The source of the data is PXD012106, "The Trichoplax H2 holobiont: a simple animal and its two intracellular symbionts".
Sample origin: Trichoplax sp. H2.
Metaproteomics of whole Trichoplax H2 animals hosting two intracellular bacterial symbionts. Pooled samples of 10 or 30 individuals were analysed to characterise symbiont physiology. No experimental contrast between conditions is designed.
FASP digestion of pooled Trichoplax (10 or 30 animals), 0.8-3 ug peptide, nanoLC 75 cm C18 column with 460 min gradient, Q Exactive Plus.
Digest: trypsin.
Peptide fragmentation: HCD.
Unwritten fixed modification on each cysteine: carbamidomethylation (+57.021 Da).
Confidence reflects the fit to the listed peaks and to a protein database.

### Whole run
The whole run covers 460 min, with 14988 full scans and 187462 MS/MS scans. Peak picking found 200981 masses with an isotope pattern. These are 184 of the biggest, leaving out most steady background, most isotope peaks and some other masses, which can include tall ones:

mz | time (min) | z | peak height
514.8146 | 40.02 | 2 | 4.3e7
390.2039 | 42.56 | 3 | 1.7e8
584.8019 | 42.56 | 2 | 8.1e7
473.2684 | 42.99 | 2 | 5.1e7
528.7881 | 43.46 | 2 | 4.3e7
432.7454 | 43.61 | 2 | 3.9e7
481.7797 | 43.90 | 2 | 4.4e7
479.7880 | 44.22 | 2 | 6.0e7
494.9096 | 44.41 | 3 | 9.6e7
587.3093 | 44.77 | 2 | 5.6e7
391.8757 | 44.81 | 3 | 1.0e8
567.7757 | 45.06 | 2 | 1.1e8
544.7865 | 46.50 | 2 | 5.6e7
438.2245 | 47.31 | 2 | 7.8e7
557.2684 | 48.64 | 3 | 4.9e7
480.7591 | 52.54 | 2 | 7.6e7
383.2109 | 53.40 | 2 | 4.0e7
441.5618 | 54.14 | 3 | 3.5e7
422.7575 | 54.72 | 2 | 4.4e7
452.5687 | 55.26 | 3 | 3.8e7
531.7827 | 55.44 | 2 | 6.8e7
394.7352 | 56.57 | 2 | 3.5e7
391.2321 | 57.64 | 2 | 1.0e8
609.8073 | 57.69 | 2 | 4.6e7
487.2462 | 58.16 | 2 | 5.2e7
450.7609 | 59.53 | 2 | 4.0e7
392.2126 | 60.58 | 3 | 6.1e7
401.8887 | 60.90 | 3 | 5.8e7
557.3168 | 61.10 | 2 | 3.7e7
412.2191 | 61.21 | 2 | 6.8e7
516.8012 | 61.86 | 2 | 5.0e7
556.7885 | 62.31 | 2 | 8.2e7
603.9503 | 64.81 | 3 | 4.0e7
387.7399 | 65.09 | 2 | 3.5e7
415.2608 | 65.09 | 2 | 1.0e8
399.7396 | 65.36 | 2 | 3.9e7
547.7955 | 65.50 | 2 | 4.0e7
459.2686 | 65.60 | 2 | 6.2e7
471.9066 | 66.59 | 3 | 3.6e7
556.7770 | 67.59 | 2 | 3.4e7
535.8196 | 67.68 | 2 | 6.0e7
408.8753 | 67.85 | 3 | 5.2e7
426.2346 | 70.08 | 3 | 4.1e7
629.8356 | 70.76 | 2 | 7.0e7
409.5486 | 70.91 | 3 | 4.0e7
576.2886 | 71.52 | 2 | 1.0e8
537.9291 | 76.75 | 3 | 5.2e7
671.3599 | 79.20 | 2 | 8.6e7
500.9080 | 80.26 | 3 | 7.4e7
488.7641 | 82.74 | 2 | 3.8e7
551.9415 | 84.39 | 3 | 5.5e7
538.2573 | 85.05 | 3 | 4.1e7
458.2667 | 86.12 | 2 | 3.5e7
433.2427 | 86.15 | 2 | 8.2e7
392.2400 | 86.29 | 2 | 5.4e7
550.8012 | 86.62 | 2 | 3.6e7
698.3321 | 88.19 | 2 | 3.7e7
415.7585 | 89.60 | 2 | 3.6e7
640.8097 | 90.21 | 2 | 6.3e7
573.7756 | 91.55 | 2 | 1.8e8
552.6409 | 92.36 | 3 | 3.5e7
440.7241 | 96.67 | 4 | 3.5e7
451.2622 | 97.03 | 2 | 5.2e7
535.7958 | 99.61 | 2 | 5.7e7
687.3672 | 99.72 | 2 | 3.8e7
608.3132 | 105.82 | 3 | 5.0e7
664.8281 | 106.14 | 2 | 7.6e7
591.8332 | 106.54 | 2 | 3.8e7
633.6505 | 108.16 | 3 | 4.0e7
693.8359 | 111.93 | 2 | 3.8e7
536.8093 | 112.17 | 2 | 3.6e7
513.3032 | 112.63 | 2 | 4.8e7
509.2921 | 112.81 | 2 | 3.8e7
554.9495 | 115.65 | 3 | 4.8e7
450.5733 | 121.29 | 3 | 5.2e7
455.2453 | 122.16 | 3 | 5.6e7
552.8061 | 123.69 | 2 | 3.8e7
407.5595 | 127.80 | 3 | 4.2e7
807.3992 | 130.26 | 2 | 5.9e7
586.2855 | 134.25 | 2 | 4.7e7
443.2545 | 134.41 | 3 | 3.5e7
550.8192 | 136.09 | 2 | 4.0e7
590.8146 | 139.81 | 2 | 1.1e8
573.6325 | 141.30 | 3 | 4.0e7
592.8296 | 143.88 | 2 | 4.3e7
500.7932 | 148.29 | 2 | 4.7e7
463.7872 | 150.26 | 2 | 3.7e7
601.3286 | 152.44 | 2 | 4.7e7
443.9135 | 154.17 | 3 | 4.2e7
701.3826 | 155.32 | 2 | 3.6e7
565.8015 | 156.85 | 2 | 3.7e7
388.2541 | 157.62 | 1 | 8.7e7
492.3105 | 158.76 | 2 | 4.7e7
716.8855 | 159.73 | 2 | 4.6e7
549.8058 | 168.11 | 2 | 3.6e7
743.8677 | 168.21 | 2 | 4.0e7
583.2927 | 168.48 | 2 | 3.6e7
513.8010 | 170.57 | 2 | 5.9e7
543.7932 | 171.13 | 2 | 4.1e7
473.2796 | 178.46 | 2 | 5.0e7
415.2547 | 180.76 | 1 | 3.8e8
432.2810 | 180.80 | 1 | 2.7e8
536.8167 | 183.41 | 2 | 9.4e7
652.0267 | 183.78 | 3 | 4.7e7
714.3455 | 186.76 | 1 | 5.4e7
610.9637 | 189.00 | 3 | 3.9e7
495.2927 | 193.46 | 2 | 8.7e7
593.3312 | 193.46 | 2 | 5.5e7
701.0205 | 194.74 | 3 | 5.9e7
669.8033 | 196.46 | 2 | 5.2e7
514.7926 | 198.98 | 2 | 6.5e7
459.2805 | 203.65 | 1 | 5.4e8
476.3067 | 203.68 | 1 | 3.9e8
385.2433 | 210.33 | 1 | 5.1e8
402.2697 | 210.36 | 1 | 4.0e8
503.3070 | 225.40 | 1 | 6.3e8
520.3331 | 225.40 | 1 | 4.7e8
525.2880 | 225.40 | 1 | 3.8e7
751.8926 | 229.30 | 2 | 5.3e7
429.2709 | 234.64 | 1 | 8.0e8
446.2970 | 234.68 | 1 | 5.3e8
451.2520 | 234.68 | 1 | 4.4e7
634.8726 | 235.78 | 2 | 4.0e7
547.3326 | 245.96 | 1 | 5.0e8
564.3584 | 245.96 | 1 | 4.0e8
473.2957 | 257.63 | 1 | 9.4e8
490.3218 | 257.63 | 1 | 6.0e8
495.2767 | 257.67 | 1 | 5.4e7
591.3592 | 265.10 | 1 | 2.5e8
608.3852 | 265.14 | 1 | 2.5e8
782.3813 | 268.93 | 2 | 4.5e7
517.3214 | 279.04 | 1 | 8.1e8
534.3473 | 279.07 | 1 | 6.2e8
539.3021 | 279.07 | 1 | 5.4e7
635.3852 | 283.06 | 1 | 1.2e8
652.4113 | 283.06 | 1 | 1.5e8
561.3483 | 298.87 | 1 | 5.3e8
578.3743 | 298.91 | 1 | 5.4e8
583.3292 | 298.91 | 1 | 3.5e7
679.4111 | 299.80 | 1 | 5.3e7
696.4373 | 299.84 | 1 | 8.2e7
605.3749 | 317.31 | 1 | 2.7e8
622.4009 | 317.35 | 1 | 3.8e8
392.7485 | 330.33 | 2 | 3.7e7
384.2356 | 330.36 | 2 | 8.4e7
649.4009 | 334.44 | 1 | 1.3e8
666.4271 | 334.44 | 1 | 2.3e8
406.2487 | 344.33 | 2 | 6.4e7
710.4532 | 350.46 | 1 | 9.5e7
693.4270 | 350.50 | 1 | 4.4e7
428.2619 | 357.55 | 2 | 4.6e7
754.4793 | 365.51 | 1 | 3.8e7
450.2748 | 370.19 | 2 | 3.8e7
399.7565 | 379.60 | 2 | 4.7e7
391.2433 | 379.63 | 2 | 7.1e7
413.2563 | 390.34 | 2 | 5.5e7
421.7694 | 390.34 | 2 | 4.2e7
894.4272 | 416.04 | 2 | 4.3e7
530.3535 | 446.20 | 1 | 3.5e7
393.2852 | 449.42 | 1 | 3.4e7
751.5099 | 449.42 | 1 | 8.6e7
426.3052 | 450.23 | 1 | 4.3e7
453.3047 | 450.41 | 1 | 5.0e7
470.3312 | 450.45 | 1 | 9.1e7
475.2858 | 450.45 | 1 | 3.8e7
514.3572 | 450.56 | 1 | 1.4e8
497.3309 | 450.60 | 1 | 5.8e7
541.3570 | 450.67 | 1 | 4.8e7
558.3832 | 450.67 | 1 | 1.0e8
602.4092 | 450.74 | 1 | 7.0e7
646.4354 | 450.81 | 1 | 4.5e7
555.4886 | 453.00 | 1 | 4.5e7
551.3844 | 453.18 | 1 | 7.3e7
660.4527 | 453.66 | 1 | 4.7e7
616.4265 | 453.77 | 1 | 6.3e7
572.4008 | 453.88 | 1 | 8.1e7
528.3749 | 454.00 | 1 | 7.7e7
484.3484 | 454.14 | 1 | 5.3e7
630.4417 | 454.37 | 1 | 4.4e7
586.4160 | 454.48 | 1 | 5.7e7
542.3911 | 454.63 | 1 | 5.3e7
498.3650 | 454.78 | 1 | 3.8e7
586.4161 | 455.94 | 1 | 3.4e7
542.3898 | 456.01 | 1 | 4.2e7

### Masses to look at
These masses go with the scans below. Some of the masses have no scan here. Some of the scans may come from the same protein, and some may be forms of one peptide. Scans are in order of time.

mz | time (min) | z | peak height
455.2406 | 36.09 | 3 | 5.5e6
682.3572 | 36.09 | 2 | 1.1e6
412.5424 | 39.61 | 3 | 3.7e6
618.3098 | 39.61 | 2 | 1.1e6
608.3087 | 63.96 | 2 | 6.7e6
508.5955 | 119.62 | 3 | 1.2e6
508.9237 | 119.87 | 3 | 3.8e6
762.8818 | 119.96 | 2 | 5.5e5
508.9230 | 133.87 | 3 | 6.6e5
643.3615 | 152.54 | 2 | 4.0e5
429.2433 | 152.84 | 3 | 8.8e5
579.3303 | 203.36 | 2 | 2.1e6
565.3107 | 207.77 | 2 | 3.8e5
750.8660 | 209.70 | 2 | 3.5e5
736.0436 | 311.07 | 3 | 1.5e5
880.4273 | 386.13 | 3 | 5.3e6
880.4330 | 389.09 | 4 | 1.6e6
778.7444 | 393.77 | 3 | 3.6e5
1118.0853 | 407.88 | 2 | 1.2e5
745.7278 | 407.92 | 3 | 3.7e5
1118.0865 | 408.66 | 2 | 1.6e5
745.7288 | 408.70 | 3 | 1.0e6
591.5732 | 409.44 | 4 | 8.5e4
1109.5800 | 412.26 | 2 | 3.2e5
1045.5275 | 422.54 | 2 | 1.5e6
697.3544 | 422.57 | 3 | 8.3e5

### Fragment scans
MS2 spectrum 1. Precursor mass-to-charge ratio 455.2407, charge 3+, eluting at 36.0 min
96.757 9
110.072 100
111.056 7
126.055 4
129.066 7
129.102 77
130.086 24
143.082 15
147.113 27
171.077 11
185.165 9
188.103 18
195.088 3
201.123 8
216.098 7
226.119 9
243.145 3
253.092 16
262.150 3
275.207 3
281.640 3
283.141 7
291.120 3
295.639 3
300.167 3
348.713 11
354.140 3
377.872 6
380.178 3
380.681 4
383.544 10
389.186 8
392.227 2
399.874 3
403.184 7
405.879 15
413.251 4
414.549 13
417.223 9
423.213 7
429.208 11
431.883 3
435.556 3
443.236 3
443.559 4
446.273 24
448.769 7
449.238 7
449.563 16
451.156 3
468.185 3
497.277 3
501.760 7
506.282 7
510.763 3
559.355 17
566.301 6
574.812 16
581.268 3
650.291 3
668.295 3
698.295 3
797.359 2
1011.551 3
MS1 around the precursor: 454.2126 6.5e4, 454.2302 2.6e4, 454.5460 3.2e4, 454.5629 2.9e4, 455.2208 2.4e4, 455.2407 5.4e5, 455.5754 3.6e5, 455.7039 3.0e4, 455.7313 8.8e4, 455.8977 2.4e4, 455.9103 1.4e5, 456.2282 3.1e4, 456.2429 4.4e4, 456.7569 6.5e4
Marked peaks:
147.113	y1
275.207	y2
446.273	y4
559.355	y5
348.713	y6++
392.227	y7++
448.769	y8++
1011.551	y9
506.282	y9++
574.812	y10++
383.544	y10+++
417.223	y11+++
216.098	b2
468.185	b4
581.268	b5
668.295	b6
403.184	b7++
129.102	y1-H2O
130.086	y1-NH3
497.277	y9-H2O++
566.301	y10-NH3++
451.156	b4-NH3
650.291	b6-H2O
188.103	a2
449.238	precursor-H2O+++
449.563	precursor-NH3+++
201.123	internal-IS
243.145	internal-NK
253.092	internal-HD
300.167	internal-GNK
354.140	internal-THD
413.251	internal-LGNK
110.072	imm H
Putative peptide: NTHDISHLGNKK
Confidence: 99%

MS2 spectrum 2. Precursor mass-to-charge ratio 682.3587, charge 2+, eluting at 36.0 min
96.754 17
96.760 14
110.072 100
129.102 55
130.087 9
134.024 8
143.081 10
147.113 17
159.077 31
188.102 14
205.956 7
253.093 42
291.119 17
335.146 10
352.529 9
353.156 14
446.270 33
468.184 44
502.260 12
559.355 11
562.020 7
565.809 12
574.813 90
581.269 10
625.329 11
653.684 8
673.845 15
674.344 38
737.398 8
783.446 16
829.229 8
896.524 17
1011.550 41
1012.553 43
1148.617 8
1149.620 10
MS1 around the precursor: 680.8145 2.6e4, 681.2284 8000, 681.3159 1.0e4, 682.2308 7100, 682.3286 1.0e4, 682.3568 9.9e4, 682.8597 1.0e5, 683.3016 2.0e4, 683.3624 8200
The same neutral mass as scan 1, at another charge and at about the same time. The peaks in common include scan 1's b4, b5, y1, y4, y5, y9 and y10++.
Marked peaks:
147.113	y1
446.270	y4
559.355	y5
783.446	y7
896.524	y8
1011.550	y9
1148.617	y10
574.813	y10++
625.329	y11++
353.156	b3
468.184	b4
581.269	b5
129.102	y1-H2O
130.087	y1-NH3
565.809	y10-H2O++
335.146	b3-H2O
188.102	a2
673.845	precursor-NH3++
253.093	internal-HD
110.072	imm H
1012.553	y9 isotope
1149.620	y10 isotope
Putative peptide: NTHDISHLGNKK
Confidence: 99%

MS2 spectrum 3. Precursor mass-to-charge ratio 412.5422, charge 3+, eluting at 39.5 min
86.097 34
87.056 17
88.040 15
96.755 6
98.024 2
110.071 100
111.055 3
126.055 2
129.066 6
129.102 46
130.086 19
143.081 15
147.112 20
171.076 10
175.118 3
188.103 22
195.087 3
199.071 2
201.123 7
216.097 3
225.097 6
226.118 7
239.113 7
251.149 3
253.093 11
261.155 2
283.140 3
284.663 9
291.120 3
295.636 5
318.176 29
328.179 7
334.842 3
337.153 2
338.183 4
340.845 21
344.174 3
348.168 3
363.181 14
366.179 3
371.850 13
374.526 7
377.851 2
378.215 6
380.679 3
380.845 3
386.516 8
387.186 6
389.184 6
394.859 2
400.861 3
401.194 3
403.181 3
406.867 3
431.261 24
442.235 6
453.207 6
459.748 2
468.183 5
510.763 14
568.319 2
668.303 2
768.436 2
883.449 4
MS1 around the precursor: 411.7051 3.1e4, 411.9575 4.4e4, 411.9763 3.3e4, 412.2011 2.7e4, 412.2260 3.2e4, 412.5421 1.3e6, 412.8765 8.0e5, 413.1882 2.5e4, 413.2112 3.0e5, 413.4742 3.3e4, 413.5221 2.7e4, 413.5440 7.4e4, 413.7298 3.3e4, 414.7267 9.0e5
Compared with scan 1, this peptide measures about 128.10 Da lighter. The peaks in common include scan 1's b2, b4, b6, b7++ and y1. Shifted by that mass, divided by the ion's charge: that scan's y4 to 318.176 (y3 here), y5 to 431.261 (y4 here), y6++ to 284.663 (y5++ here), y7++ to 328.179 (y6++ here), y9++ to 442.235 (y8++ here).
Marked peaks:
147.112	y1
261.155	y2
318.176	y3
431.261	y4
568.319	y5
284.663	y5++
328.179	y6++
768.436	y7
442.235	y8++
510.763	y9++
340.845	y9+++
374.526	y10+++
216.097	b2
468.183	b4
668.303	b6
403.181	b7++
129.102	y1-H2O
130.086	y1-NH3
199.071	b2-NH3
87.056	a1
188.103	a2
406.867	precursor-NH3+++
201.123	internal-IS
225.097	internal-SH
239.113	internal-TH
251.149	internal-HL
253.093	internal-HD
338.183	internal-ISH
366.179	internal-HDI
453.207	internal-HDIS
86.097	imm L/I
88.040	imm D
110.071	imm H
Putative peptide: NTHDISHLGNK
Confidence: 99%

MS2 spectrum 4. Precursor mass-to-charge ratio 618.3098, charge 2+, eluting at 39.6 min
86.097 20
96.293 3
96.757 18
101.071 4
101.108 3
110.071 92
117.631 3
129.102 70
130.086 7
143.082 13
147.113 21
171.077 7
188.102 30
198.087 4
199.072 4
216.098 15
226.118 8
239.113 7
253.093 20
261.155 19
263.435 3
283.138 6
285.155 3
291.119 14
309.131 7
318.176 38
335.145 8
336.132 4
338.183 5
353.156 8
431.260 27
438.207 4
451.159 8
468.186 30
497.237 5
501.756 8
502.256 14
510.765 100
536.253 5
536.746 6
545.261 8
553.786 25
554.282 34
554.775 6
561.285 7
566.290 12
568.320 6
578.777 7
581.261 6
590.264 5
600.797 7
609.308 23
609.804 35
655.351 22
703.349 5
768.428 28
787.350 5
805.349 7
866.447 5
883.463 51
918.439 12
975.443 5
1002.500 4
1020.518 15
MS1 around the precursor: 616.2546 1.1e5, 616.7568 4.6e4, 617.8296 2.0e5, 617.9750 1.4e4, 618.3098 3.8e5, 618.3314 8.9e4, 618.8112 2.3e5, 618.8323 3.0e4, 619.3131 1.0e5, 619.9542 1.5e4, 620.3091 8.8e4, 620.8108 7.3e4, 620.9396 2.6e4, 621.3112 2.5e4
Same neutral mass as scan 3, in a different charge state and at about the same time. Shared peaks include scan 3's b4, y1, y2, y3, y4, y5, y7 and y9++.
Marked peaks:
147.113	y1
261.155	y2
318.176	y3
431.260	y4
568.320	y5
655.351	y6
768.428	y7
883.463	y8
1020.518	y9
510.765	y9++
561.285	y10++
216.098	b2
353.156	b3
468.186	b4
581.261	b5
805.349	b7
918.439	b8
545.261	b10++
129.102	y1-H2O
130.086	y1-NH3
866.447	y8-NH3
1002.500	y9-H2O
501.756	y9-H2O++
502.256	y9-NH3++
198.087	b2-H2O
199.072	b2-NH3
335.145	b3-H2O
336.132	b3-NH3
451.159	b4-NH3
787.350	b7-H2O
536.253	b10-H2O++
536.746	b10-NH3++
188.102	a2
609.308	precursor-H2O++
609.804	precursor-NH3++
239.113	internal-TH
253.093	internal-HD
285.155	internal-LGN
338.183	internal-ISH
86.097	imm L/I
101.108	imm K
110.071	imm H
Putative peptide: NTHDISHLGNK
Confidence: 99%

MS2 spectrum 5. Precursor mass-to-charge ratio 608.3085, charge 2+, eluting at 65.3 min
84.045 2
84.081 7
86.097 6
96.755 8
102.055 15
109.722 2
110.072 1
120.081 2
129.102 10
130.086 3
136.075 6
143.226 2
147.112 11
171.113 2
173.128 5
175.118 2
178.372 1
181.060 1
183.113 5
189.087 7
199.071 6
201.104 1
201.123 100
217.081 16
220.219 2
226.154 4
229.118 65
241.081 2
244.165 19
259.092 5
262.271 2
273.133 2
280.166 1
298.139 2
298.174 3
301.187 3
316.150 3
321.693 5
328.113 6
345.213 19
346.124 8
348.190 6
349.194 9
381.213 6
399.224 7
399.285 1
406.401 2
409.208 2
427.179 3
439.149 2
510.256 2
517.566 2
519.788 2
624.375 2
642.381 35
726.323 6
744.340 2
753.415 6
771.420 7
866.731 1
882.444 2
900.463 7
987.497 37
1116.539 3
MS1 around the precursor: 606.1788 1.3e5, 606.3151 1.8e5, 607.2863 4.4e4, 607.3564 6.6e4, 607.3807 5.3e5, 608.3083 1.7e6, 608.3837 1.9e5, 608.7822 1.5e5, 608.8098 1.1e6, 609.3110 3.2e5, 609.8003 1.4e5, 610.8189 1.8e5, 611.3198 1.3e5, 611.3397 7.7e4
Marked peaks:
147.112	y1
244.165	y2
345.213	y3
642.381	y6
321.693	y6++
771.420	y7
900.463	y8
987.497	y9
1116.539	y10
229.118	b2
316.150	b3
129.102	y1-H2O
130.086	y1-NH3
226.154	y2-H2O
624.375	y6-H2O
753.415	y7-H2O
298.139	b3-H2O
427.179	b4-H2O
201.123	a2
189.087	internal-ES-CO
199.071	internal-ES-H2O
217.081	internal-ES
241.081	internal-EE-H2O
259.092	internal-EE
280.166	internal-PTV-H2O
298.174	internal-PTV
328.113	internal-ESE-H2O
346.124	internal-ESE
399.224	internal-PTVT
84.045	imm E-H2O
84.081	imm K-NH3
102.055	imm E
Putative peptide: VESEEPTVTPK
Confidence: 99%

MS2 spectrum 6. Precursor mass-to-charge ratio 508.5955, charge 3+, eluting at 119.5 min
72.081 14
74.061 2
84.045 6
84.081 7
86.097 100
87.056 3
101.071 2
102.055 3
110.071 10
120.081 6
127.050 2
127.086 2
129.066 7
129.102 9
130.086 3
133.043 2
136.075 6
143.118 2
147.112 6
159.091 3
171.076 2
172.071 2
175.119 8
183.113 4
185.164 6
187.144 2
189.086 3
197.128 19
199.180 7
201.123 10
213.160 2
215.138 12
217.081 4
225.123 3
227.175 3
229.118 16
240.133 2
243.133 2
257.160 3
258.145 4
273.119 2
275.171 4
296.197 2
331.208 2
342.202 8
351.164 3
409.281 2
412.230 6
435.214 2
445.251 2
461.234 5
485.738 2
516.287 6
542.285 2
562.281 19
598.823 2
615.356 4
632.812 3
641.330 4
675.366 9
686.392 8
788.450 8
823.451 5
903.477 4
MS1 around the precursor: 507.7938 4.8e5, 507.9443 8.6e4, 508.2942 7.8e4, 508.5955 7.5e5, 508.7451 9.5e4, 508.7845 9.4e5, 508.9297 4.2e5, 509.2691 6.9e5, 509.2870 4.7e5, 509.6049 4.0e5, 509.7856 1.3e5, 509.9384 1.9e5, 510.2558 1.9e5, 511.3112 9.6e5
Marked peaks:
175.119	y1
331.208	y3
445.251	y4
516.287	y5
615.356	y6
686.392	y7
823.451	y8
412.230	y8++
641.330	y12++
243.133	b2
257.160	y2-NH3
632.812	y12-NH3++
225.123	b2-H2O
102.055	a1
215.138	a2
172.071	internal-GN
273.119	internal-GNT
72.081	imm V
74.061	imm T
84.045	imm E-H2O
86.097	imm L/I
87.056	imm N
110.071	imm H
159.091	imm W
Putative peptide: EIGNTWHAVANGVR
Confidence: 99%
Probable co-eluting peptide: IDLITGEQK (2+), giving y1 147.112, b2 229.118, y2 275.171, b3 342.202, y4 461.234, y5 562.281, y6 675.366, y7 788.450, y8 903.477

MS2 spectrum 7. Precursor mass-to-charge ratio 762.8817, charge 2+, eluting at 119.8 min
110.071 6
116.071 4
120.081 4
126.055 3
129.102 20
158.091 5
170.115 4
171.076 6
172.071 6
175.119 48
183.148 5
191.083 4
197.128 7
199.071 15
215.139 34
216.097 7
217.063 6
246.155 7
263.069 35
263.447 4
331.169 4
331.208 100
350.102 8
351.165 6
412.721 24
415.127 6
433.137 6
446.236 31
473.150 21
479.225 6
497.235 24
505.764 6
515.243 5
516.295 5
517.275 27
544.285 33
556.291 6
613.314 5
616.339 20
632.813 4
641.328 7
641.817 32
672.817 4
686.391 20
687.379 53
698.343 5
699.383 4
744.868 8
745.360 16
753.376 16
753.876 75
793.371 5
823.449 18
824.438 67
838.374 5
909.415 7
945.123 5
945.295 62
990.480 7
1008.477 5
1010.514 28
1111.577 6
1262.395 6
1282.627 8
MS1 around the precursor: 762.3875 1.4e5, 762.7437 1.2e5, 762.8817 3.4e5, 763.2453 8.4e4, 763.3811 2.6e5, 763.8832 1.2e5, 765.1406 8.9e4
Compared with scan 6, this peptide measures about 0.98 Da heavier. Shared peaks include that scan's y1 and y3. Shifted by that mass: scan 6's y4 to 446.236, y5 to 517.275, y6 to 616.339, y7 to 687.379, y8 to 824.438.
Marked peaks:
175.119	y1
331.208	y3
446.236	y4
517.275	y5
616.339	y6
687.379	y7
824.438	y8
412.721	y8++
1010.514	y9
505.764	y9++
1111.577	y10
556.291	y10++
613.314	y11++
1282.627	y12
641.817	y12++
515.243	b5
838.374	b7
909.415	b8
1008.477	b9
158.091	y1-NH3
632.813	y12-H2O++
497.235	b5-H2O
990.480	b9-H2O
215.139	a2
753.876	precursor-H2O++
172.071	internal-GN
216.097	internal-NT
110.071	imm H
Putative peptide: EIGNTWHAVAN(+0.98)GVR
Confidence: 99%

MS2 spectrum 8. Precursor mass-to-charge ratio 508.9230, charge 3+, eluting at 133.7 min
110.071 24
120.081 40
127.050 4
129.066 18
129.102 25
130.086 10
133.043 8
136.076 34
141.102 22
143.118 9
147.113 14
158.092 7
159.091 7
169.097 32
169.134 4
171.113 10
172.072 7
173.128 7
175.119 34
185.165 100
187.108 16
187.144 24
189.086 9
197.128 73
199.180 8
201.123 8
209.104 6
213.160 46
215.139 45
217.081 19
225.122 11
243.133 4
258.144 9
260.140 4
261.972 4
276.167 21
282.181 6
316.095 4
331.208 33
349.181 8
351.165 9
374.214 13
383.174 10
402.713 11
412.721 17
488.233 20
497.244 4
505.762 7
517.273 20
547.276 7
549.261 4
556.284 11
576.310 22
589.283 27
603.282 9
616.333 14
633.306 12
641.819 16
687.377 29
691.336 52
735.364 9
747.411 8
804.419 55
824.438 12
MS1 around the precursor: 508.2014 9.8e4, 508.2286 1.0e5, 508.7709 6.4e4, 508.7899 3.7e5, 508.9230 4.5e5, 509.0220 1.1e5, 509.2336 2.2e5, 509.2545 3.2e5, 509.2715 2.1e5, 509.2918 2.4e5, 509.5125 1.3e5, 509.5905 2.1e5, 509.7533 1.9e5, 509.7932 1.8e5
Same neutral mass as scan 7, in a different charge state, but 14 min later. Recurring here: scan 7's y5, y6, y7, y8, y8++, y9++, y10++ and y12++.
Marked peaks:
175.119	y1
331.208	y3
517.273	y5
616.333	y6
687.377	y7
824.438	y8
412.721	y8++
505.762	y9++
556.284	y10++
641.819	y12++
243.133	b2
158.092	y1-NH3
547.276	y10-H2O++
633.306	y12-NH3++
225.122	b2-H2O
215.139	a2
110.071	imm H
159.091	imm W
Putative peptide: EIGNTWHAVAN(+0.98)GVR
Confidence: 98%

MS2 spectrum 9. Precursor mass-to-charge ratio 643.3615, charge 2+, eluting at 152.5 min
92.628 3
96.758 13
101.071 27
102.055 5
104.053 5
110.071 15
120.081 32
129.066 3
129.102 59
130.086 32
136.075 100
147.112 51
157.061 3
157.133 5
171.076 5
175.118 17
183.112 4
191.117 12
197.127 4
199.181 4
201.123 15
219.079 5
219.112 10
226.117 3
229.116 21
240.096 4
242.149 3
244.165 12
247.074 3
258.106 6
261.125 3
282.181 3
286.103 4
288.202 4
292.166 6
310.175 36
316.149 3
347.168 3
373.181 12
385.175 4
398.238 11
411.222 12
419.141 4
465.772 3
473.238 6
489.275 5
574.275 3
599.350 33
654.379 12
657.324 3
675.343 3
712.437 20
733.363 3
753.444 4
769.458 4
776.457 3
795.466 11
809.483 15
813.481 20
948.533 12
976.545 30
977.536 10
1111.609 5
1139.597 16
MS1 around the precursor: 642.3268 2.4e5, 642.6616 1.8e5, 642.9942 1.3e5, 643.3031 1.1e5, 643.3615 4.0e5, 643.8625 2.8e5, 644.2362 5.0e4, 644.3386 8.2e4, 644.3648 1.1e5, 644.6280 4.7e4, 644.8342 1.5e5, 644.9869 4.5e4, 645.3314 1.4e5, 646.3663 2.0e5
Marked peaks:
147.112	y1
310.175	y2
473.238	y3
373.181	b3
599.350	b5
712.437	b6
813.481	b7
976.545	b8
1139.597	b9
129.102	y1-H2O
130.086	y1-NH3
292.166	y2-H2O
1111.609	y9-H2O
795.466	b7-H2O
398.238	b7-H2O++
201.123	internal-DL-CO
229.116	internal-DL
136.075	imm Y
Putative peptide: RTDLLLTYYK
Confidence: 99%

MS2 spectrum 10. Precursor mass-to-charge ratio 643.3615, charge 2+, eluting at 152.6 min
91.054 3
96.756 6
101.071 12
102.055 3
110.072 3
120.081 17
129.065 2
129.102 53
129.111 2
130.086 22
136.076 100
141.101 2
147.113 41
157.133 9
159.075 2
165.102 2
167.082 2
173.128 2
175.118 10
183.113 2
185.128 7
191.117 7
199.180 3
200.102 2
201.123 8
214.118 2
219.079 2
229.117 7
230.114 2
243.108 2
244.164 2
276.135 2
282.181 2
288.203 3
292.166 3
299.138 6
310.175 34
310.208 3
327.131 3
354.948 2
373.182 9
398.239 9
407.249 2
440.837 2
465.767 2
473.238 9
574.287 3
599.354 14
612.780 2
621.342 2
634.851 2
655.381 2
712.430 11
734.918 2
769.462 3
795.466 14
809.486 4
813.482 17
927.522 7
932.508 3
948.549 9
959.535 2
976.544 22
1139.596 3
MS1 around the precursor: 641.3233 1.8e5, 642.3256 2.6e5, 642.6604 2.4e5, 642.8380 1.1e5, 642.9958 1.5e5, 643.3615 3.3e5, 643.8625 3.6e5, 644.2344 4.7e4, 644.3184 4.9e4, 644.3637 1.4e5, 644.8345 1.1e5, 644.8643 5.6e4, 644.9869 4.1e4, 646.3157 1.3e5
The same precursor as scan 9 and at about the same time. Shared peaks include that scan's b5, b6, b7, b8, b9, y1, y2 and y3.
Marked peaks:
147.113	y1
310.175	y2
473.238	y3
574.287	y4
373.182	b3
599.354	b5
712.430	b6
813.482	b7
407.249	b7++
976.544	b8
1139.596	b9
129.102	y1-H2O
130.086	y1-NH3
292.166	y2-H2O
795.466	b7-H2O
398.239	b7-H2O++
129.111	a1
948.549	a8
634.851	precursor-NH3++
201.123	internal-DL-CO
229.117	internal-DL
299.138	internal-YY-CO
327.131	internal-YY
136.076	imm Y
Putative peptide: RTDLLLTYYK
Confidence: 99%

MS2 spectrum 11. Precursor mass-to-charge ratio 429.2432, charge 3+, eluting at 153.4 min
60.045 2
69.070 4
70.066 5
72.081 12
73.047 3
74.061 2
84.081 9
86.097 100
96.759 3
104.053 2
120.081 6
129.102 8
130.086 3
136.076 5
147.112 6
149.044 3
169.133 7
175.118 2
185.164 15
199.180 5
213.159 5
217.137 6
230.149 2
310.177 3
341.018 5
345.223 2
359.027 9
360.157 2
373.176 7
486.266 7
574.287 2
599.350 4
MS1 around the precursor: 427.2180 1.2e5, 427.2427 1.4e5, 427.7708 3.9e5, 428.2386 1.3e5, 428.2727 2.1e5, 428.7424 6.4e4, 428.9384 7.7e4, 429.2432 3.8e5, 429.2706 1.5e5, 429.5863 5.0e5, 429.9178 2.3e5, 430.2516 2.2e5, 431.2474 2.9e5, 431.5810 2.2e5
Same neutral mass as scan 9, in a different charge state. Recurring here: scan 9's b5, y1 and y2.
Marked peaks:
147.112	y1
74.061	y1++
310.177	y2
574.287	y4
486.266	b4
599.350	b5
129.102	y1-H2O
130.086	y1-NH3
84.081	imm K-NH3
86.097	imm L/I
136.076	imm Y
Putative peptide: RTDLLLTYYK
Confidence: 99%

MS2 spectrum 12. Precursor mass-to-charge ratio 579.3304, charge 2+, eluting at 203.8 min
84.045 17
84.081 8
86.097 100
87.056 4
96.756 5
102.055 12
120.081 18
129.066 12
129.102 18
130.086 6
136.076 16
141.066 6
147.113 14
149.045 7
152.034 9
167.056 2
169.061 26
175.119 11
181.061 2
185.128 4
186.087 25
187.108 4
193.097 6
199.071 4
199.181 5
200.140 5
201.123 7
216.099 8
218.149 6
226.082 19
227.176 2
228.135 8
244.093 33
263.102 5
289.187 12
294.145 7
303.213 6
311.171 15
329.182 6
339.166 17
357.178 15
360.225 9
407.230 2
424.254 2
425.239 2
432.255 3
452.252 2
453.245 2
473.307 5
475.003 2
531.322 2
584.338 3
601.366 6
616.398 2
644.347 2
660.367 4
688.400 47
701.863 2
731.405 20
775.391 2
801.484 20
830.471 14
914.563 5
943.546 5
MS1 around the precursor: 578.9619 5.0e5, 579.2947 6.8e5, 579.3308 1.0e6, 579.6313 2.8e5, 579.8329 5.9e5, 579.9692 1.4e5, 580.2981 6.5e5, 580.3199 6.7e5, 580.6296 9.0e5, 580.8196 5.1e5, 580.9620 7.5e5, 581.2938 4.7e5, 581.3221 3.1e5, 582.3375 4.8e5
Marked peaks:
147.113	y1
218.149	y2
289.187	y3
360.225	y4
473.307	y5
601.366	y6
688.400	y7
801.484	y8
914.563	y9
244.093	b2
357.178	b3
129.102	y1-H2O
130.086	y1-NH3
200.140	y2-H2O
201.123	y2-NH3
584.338	y6-NH3
226.082	b2-H2O
339.166	b3-H2O
452.252	b4-H2O
102.055	a1
216.099	a2
329.182	a3
185.128	internal-LA
199.181	internal-LL-CO
227.176	internal-LL
228.135	internal-NL
84.045	imm E-H2O
84.081	imm K-NH3
86.097	imm L/I
87.056	imm N
Putative peptide: ENLLSQLAAAK
Confidence: 99%
Probable co-eluting peptide: GQFDTNELVAEVEKR (3+), giving y1 175.119, b2 186.087, y2 303.213, y3 432.255, y4 531.322, y5 660.367, y6 731.405, y7 830.471

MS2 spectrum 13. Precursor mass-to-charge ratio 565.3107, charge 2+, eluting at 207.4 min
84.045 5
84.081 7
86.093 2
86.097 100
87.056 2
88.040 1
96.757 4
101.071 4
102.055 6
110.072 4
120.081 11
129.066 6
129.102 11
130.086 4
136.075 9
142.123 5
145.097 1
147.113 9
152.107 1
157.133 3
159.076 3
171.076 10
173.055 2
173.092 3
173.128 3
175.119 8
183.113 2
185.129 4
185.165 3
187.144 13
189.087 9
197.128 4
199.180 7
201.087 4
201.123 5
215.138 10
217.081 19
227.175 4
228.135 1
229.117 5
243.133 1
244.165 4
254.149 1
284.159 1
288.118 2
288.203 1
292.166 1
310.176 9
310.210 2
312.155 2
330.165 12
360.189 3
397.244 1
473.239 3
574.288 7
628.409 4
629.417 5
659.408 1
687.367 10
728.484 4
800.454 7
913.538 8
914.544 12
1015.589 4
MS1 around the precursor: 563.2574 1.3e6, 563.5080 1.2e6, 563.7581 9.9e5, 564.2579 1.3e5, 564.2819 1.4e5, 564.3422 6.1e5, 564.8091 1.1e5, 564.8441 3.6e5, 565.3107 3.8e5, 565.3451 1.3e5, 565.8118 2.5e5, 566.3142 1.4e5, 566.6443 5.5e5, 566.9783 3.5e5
Relative to scan 11, this peptide measures about 156.10 Da lighter. Shared peaks include scan 11's y1, y2 and y4. Moved by the same mass: scan 11's b4 to 330.165 (b3 here).
Marked peaks:
147.113	y1
310.176	y2
473.239	y3
574.288	y4
687.367	y5
800.454	y6
913.538	y7
217.081	b2
330.165	b3
129.102	y1-H2O
130.086	y1-NH3
292.166	y2-H2O
312.155	b3-H2O
189.087	a2
187.144	internal-LT-CO
197.128	internal-LT-H2O
199.180	internal-LL-CO
201.123	internal-DL-CO
215.138	internal-LT
227.175	internal-LL
229.117	internal-DL
84.081	imm K-NH3
86.097	imm L/I
88.040	imm D
136.075	imm Y
Putative peptide: TDLLLTYYK
Confidence: 99%

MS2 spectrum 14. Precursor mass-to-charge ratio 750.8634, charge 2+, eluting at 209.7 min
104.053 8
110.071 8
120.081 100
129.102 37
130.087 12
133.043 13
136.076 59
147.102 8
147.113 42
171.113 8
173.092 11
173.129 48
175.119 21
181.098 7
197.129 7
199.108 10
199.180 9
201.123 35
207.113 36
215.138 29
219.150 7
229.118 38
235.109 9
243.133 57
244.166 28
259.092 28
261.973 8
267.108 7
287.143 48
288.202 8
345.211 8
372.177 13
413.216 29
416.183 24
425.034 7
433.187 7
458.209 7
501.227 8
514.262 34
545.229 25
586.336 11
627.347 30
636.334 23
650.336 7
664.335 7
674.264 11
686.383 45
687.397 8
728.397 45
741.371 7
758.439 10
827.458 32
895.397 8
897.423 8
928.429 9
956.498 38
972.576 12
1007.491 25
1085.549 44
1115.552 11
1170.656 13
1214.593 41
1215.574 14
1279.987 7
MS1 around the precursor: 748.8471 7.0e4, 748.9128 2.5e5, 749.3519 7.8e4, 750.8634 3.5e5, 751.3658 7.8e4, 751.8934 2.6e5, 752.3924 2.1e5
Marked peaks:
147.113	y1
413.216	y3
514.262	y4
627.347	y5
728.397	y6
827.458	y7
956.498	y8
1085.549	y9
1214.593	y10
664.335	y11++
287.143	b2
416.183	b3
545.229	b4
674.264	b5
129.102	y1-H2O
130.087	y1-NH3
372.177	internal-IEE
104.053	imm M
110.071	imm H
Putative peptide: (+42.01)-MIEEEVTLTHEK
Confidence: 99%

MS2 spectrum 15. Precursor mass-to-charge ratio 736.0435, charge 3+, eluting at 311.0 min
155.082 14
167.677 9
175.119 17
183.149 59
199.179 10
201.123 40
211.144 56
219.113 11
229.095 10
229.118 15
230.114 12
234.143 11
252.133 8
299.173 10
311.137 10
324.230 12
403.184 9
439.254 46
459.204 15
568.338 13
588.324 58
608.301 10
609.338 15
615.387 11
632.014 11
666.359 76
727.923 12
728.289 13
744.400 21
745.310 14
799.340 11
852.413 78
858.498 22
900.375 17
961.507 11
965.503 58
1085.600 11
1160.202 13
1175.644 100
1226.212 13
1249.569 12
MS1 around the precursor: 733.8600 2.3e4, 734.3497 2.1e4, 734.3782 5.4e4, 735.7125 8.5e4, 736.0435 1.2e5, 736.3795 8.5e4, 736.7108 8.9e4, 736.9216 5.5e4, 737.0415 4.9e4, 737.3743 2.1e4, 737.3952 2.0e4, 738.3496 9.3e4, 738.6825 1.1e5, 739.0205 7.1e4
Marked peaks:
175.119	y1
609.338	y5
666.359	y6
852.413	y8
965.503	y9
1175.644	y11
588.324	y11++
229.095	b2
745.310	b7
728.289	b7-NH3
900.375	b9-NH3
183.149	internal-LP-CO
201.123	internal-TV
211.144	internal-LP
229.118	internal-LD
324.230	internal-LPL
403.184	internal-SESV
439.254	internal-PLLD
Putative peptide: NNNSESVATLPLLDAGSFTVR picked at isotope +1
Confidence: 90%

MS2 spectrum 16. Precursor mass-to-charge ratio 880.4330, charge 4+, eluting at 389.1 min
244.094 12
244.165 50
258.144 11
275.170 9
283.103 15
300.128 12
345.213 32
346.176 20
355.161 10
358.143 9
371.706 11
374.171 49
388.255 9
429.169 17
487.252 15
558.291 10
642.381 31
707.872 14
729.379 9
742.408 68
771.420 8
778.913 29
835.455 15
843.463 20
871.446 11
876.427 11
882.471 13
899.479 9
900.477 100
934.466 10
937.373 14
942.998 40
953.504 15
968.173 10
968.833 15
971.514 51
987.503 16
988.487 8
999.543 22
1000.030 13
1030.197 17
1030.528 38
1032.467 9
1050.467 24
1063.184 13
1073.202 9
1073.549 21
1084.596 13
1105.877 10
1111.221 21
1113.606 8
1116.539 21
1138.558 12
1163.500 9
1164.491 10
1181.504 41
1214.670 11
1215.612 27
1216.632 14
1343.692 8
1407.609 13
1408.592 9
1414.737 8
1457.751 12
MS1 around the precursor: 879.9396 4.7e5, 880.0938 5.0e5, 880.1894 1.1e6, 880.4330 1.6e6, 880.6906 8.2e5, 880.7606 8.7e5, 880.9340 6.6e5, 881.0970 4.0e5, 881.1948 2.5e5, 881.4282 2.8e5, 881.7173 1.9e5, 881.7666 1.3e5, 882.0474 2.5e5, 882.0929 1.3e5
Marked peaks:
244.165	y2
345.213	y3
642.381	y6
771.420	y7
900.477	y8
987.503	y9
1116.539	y10
1215.612	y11
1343.692	y12
1414.737	y13
707.872	y13++
778.913	y15++
835.455	y16++
899.479	y17++
942.998	y18++
999.543	y19++
1113.606	y21++
871.446	y24+++
1030.528	y28+++
1073.549	y29+++
300.128	b3
429.169	b4
1163.500	b10
882.471	y8-H2O
283.103	b3-NH3
244.094	internal-NE
258.144	internal-EK
Putative peptide: NANEGEYQEKEN(+0.98)LLSQLAAAKVESEEPTVTPK picked at isotope +1
Confidence: 80%
Competing matches: NANEGEYQ(+0.98)EKENLLSQLAAAKVESEEPTVTPK picked at isotope +1 5%

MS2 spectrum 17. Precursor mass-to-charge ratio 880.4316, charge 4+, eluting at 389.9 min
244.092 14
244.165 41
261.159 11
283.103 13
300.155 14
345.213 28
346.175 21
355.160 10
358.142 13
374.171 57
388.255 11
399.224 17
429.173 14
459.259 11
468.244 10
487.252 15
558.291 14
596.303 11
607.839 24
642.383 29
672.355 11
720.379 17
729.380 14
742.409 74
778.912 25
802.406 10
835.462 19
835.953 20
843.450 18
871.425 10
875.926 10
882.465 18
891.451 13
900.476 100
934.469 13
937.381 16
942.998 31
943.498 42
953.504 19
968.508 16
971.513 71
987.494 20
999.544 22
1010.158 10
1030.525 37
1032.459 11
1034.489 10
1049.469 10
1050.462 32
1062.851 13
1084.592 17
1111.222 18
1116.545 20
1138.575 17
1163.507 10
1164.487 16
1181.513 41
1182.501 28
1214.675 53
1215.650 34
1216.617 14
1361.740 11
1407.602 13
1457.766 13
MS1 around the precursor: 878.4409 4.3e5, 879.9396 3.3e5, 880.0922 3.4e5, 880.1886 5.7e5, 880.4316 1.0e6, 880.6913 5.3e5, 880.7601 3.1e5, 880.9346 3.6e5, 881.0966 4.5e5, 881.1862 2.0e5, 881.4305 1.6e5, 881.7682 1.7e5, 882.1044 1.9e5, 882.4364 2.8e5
Marked peaks:
244.165	y2
345.213	y3
642.383	y6
900.476	y8
987.494	y9
1116.545	y10
672.355	y12++
778.912	y15++
835.462	y16++
942.998	y18++
999.544	y19++
968.508	y26+++
1030.525	y28+++
429.173	b4
1163.507	b10
882.465	y8-H2O
283.103	b3-NH3
875.926	precursor-NH3++++
399.224	internal-PTVT
943.498	y18++ isotope
Putative peptide: NANEGEYQEKEN(+0.98)LLSQLAAAKVESEEPTVTPK picked at isotope +1
Confidence: 60%
Competing matches: NANEGEYQ(+0.98)EKENLLSQLAAAKVESEEPTVTPK picked at isotope +1 15%; NANEGEYQEKENLLSQLAAAKVESEEPTVTPK picked at isotope +2 10%

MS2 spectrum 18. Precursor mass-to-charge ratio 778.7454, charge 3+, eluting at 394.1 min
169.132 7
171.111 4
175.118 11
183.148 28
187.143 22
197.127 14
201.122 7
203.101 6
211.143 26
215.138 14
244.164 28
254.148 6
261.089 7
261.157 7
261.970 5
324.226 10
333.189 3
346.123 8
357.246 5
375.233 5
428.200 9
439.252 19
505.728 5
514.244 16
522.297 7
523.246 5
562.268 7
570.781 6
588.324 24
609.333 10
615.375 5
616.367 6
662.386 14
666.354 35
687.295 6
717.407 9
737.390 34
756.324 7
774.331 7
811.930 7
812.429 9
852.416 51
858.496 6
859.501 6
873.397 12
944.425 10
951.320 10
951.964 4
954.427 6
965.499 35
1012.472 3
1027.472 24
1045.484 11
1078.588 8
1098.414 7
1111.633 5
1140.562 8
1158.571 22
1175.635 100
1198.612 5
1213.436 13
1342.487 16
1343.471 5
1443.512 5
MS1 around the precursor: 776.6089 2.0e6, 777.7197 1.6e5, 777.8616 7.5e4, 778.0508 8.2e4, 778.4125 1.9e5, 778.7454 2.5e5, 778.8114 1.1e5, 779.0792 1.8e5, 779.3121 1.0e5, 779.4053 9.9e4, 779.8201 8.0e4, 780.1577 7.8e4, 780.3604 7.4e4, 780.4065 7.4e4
Marked peaks:
175.118	y1
375.233	y3
522.297	y4
609.333	y5
666.354	y6
737.390	y7
852.416	y8
965.499	y9
1078.588	y10
1175.635	y11
588.324	y11++
687.295	b6
774.331	b7
873.397	b8
944.425	b9
1045.484	b10
523.246	b10++
1158.571	b11
756.324	b7-H2O
428.200	b8-H2O++
1027.472	b10-H2O
514.244	b10-H2O++
1140.562	b11-H2O
570.781	b11-H2O++
171.111	internal-VA
183.148	internal-LP-CO
187.143	internal-TL-CO
197.127	internal-TL-H2O
201.122	internal-TV
211.143	internal-LP
215.138	internal-TL
324.226	internal-LPL
439.252	internal-PLLD
Putative peptide: KNNNSESVATLPLLDAGSFTVR picked at isotope +1
Confidence: 99%

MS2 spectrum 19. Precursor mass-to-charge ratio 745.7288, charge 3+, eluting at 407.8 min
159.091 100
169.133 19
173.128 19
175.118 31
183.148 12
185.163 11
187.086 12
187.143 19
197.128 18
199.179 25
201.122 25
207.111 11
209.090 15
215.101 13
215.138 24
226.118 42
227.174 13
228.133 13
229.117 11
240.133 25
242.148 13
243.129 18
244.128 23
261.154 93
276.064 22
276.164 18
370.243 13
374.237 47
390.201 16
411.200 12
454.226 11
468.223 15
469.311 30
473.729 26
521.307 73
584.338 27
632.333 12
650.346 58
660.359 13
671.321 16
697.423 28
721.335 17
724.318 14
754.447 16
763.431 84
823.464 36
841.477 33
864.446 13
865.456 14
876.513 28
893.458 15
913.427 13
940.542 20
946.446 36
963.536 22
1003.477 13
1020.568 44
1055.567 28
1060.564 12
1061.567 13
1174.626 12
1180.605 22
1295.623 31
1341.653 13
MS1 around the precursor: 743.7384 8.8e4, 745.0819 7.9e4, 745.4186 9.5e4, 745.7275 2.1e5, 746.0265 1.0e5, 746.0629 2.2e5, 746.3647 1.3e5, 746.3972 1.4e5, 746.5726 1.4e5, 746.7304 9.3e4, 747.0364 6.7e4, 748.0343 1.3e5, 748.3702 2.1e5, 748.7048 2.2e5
Marked peaks:
261.154	y2
374.237	y3
521.307	y4
650.346	y5
763.431	y6
876.513	y7
1020.568	y9
1180.605	y10
1295.623	y11
370.243	b3
469.311	b4
584.338	b5
697.423	b6
754.447	b7
841.477	b8
940.542	b9
1055.567	b10
244.128	y2-NH3
632.333	y5-H2O
240.133	b2-NH3
823.464	b8-H2O
671.321	b13-H2O++
173.128	internal-SL-CO
199.179	internal-LL-CO
201.122	internal-SL
215.101	internal-VD
227.174	internal-LL
228.133	internal-LN
229.117	internal-DL
242.148	internal-QL
276.064	internal-DC
390.201	internal-LEF
Putative peptide: KQLVDLGSVDCGSLLEFLNK
Confidence: 99%

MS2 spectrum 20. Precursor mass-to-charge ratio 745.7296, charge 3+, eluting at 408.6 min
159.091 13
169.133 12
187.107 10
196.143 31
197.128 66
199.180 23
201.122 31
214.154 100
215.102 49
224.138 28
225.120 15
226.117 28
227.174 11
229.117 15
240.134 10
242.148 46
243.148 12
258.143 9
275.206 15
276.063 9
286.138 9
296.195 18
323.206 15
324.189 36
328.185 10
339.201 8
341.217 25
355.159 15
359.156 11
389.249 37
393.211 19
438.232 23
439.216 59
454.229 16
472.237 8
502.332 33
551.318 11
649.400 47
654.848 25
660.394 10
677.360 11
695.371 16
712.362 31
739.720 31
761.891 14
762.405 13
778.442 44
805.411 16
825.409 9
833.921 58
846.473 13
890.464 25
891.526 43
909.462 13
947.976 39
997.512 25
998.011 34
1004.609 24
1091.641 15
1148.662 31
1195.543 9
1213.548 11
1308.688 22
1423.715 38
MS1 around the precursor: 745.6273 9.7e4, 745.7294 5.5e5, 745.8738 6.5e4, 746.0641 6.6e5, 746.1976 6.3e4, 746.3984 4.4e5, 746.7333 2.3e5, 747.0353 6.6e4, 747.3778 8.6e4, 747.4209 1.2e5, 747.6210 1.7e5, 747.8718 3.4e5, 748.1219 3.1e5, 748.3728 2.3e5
Marked peaks:
275.206	y2
389.249	y3
502.332	y4
649.400	y5
778.442	y6
891.526	y7
1004.609	y8
1091.641	y9
1148.662	y10
1308.688	y11
654.848	y11++
1423.715	y12
712.362	y12++
761.891	y13++
805.411	y14++
833.921	y15++
890.464	y16++
947.976	y17++
997.512	y18++
242.148	b2
341.217	b3
825.409	y15-NH3++
224.138	b2-H2O
225.120	b2-NH3
323.206	b3-H2O
324.189	b3-NH3
438.232	b4-H2O
439.216	b4-NH3
551.318	b5-H2O
695.371	b7-H2O
909.462	b9-H2O
1213.548	b12-H2O
214.154	a2
739.720	precursor-H2O+++
187.107	internal-SV
199.180	internal-LL-CO
201.122	internal-SL
215.102	internal-VD
227.174	internal-LL
229.117	internal-DL
240.134	internal-LGS-H2O
258.143	internal-LGS
276.063	internal-DC
286.138	internal-DLG
328.185	internal-LVD
359.156	internal-GSVD
998.011	y18++ isotope
Putative peptide: QLVDLGSVDCGSLLEFLNKK
Confidence: 99%

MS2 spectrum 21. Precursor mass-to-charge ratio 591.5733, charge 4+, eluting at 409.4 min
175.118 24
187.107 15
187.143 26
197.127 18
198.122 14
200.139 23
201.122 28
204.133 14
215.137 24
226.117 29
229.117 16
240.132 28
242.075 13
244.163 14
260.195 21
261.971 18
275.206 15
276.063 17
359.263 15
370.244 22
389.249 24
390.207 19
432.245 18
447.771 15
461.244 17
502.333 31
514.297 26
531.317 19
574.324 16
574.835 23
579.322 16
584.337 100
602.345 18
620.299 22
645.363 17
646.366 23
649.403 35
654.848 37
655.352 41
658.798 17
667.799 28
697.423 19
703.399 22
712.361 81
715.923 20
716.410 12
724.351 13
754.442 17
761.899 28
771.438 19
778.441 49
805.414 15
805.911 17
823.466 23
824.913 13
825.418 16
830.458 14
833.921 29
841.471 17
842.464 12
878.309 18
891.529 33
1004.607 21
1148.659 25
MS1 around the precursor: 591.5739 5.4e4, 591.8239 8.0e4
Relative to scan 20, this peptide measures about 128.10 Da heavier. Shared peaks include scan 20's y7, y8, y10, y11++, y12++, y13++, y14++ and y15++. Shifted by that mass: that scan's b2 to 370.244 (b3 here).
Marked peaks:
275.206	y2
389.249	y3
502.333	y4
649.403	y5
778.441	y6
891.529	y7
1004.607	y8
1148.659	y10
574.835	y10++
654.848	y11++
712.361	y12++
761.899	y13++
805.414	y14++
833.921	y15++
370.244	b3
584.337	b5
697.423	b6
754.442	b7
841.471	b8
824.913	y15-H2O++
825.418	y15-NH3++
240.132	b2-NH3
823.466	b8-H2O
187.107	internal-SV
201.122	internal-SL
229.117	internal-DL
276.063	internal-DC
655.352	y11++ isotope
805.911	y14++ isotope
Putative peptide: KQLVDLGSVDCGSLLEFLNKK
Confidence: 99%

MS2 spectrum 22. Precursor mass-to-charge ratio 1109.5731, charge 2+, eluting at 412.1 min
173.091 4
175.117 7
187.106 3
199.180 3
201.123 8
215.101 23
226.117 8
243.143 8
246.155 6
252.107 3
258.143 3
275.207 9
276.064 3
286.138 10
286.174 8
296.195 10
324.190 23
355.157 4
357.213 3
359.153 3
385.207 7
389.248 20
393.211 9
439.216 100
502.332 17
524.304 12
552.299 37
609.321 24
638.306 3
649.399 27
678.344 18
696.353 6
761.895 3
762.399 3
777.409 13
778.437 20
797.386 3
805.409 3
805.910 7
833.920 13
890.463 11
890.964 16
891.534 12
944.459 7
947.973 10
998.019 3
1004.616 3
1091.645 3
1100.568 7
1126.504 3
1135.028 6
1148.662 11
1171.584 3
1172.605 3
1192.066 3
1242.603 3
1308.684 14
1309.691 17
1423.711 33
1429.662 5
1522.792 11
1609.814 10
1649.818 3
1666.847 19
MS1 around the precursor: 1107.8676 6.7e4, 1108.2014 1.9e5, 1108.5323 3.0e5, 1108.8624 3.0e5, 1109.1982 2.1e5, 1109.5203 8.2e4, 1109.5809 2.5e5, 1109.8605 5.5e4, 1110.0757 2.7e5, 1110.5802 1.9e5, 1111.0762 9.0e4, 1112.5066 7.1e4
Compared with scan 20, this peptide measures about 17.04 Da lighter. The peaks in common include that scan's y10, y11, y12, y13++, y14++, y15++, y16++ and y17++. Moved by the same mass: that scan's b3 to 324.190.
Marked peaks:
275.207	y2
389.248	y3
502.332	y4
649.399	y5
778.437	y6
891.534	y7
1004.616	y8
1091.645	y9
1148.662	y10
1308.684	y11
1423.711	y12
1522.792	y13
761.895	y13++
1609.814	y14
805.409	y14++
1666.847	y15
833.920	y15++
890.463	y16++
947.973	y17++
324.190	b3
439.216	b4
552.299	b5
609.321	b6
696.353	b7
1649.818	y15-NH3
678.344	b7-H2O
777.409	b8-H2O
296.195	a3
524.304	a5
1100.568	precursor-H2O++
187.106	internal-SV
201.123	internal-SL
215.101	internal-VD
243.143	internal-NK
258.143	internal-LGS
276.064	internal-DC
286.138	internal-DLG
357.213	internal-LGSV
359.153	internal-GSVD
385.207	internal-VDLG
762.399	y13++ isotope
805.910	y14++ isotope
890.964	y16++ isotope
1309.691	y11 isotope
Putative peptide: (-17.03)-QLVDLGSVDCGSLLEFLNKK
Confidence: 99%

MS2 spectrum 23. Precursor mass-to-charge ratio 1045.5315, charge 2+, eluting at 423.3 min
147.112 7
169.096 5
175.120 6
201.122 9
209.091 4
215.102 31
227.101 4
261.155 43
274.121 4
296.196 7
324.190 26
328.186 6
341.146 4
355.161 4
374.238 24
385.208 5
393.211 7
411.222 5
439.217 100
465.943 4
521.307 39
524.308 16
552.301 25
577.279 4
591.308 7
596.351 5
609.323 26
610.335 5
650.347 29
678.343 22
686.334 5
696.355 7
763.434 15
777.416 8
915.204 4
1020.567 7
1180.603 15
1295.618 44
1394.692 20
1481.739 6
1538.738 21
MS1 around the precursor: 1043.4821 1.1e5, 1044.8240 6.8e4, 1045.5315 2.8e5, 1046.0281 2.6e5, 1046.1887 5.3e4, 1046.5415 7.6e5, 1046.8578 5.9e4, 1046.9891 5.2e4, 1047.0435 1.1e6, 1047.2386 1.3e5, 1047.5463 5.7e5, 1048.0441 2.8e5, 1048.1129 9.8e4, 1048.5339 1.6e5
Compared with scan 22, this peptide measures about 128.08 Da lighter. Recurring here: that scan's b3, b4, b5, b6 and b7. Shifted by that mass: that scan's y5 to 521.307 (y4 here), y6 to 650.347 (y5 here), y7 to 763.434 (y6 here), y10 to 1020.567 (y9 here), y11 to 1180.603 (y10 here).
Marked peaks:
147.112	y1
261.155	y2
374.238	y3
521.307	y4
650.347	y5
763.434	y6
1020.567	y9
1180.603	y10
1295.618	y11
1394.692	y12
1481.739	y13
1538.738	y14
324.190	b3
439.217	b4
552.301	b5
609.323	b6
696.355	b7
591.308	b6-H2O
678.343	b7-H2O
777.416	b8-H2O
296.196	a3
411.222	a4
524.308	a5
201.122	internal-SL
215.102	internal-VD
328.186	internal-LVD
385.208	internal-VDLG
Putative peptide: (-17.03)-QLVDLGSVDCGSLLEFLNK
Confidence: 99%

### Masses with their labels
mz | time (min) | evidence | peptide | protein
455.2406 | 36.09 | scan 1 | NTHDISHLGNKK | Myb-like domain-containing protein (B3RK55)
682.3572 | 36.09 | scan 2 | NTHDISHLGNKK | Myb-like domain-containing protein (B3RK55)
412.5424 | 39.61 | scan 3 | NTHDISHLGNK | Myb-like domain-containing protein (B3RK55)
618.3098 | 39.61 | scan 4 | NTHDISHLGNK | Myb-like domain-containing protein (B3RK55)
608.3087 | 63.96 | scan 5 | VESEEPTVTPK | Myb-like domain-containing protein (B3RK55)
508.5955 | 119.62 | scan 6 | EIGNTWHAVANGVR | Myb-like domain-containing protein (B3RK55)
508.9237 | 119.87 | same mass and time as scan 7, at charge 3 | EIGNTWHAVAN(+0.98)GVR | Myb-like domain-containing protein (B3RK55)
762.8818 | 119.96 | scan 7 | EIGNTWHAVAN(+0.98)GVR | Myb-like domain-containing protein (B3RK55)
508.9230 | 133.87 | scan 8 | EIGNTWHAVAN(+0.98)GVR | Myb-like domain-containing protein (B3RK55)
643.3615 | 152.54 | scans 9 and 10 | RTDLLLTYYK | Myb-like domain-containing protein (B3RK55)
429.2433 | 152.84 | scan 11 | RTDLLLTYYK | Myb-like domain-containing protein (B3RK55)
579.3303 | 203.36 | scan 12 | ENLLSQLAAAK | Myb-like domain-containing protein (B3RK55)
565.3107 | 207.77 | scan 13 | TDLLLTYYK | Myb-like domain-containing protein (B3RK55)
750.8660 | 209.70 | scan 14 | (+42.01)-MIEEEVTLTHEK | Myb-like domain-containing protein (B3RK55)
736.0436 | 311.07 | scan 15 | NNNSESVATLPLLDAGSFTVR picked at isotope +1 | Myb-like domain-containing protein (B3RK55)
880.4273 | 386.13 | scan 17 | NANEGEYQEKEN(+0.98)LLSQLAAAKVESEEPTVTPK picked at isotope +1 (uncertain) | Myb-like domain-containing protein (B3RK55)
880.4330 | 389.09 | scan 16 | NANEGEYQEKEN(+0.98)LLSQLAAAKVESEEPTVTPK picked at isotope +1 (uncertain) | Myb-like domain-containing protein (B3RK55)
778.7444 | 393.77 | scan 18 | KNNNSESVATLPLLDAGSFTVR picked at isotope +1 | Myb-like domain-containing protein (B3RK55)
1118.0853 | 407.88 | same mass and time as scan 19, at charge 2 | KQLVDLGSVDCGSLLEFLNK | Myb-like domain-containing protein (B3RK55)
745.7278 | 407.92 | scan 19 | KQLVDLGSVDCGSLLEFLNK | Myb-like domain-containing protein (B3RK55)
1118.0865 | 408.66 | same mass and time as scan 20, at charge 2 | QLVDLGSVDCGSLLEFLNKK | Myb-like domain-containing protein (B3RK55)
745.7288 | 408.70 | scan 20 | QLVDLGSVDCGSLLEFLNKK | Myb-like domain-containing protein (B3RK55)
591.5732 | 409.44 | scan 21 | KQLVDLGSVDCGSLLEFLNKK | Myb-like domain-containing protein (B3RK55)
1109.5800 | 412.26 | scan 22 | (-17.03)-QLVDLGSVDCGSLLEFLNKK | Myb-like domain-containing protein (B3RK55)
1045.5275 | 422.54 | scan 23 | (-17.03)-QLVDLGSVDCGSLLEFLNK | Myb-like domain-containing protein (B3RK55)
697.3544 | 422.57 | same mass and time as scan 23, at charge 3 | (-17.03)-QLVDLGSVDCGSLLEFLNK | Myb-like domain-containing protein (B3RK55)

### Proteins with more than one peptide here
- Scans 1, 2, 3, 4, 5, 6, 7, 8, 9, 10, 11, 12, 13, 14, 15, 16, 17, 18, 19, 20, 21, 22 and 23: 15 peptides of Myb-like domain-containing protein (TRIADDRAFT_51630, B3RK55, Trichoplax adhaerens). These scans cover residues 1-12, 50-63, 77-86, 96-127 and 133-186 of its 243 residues.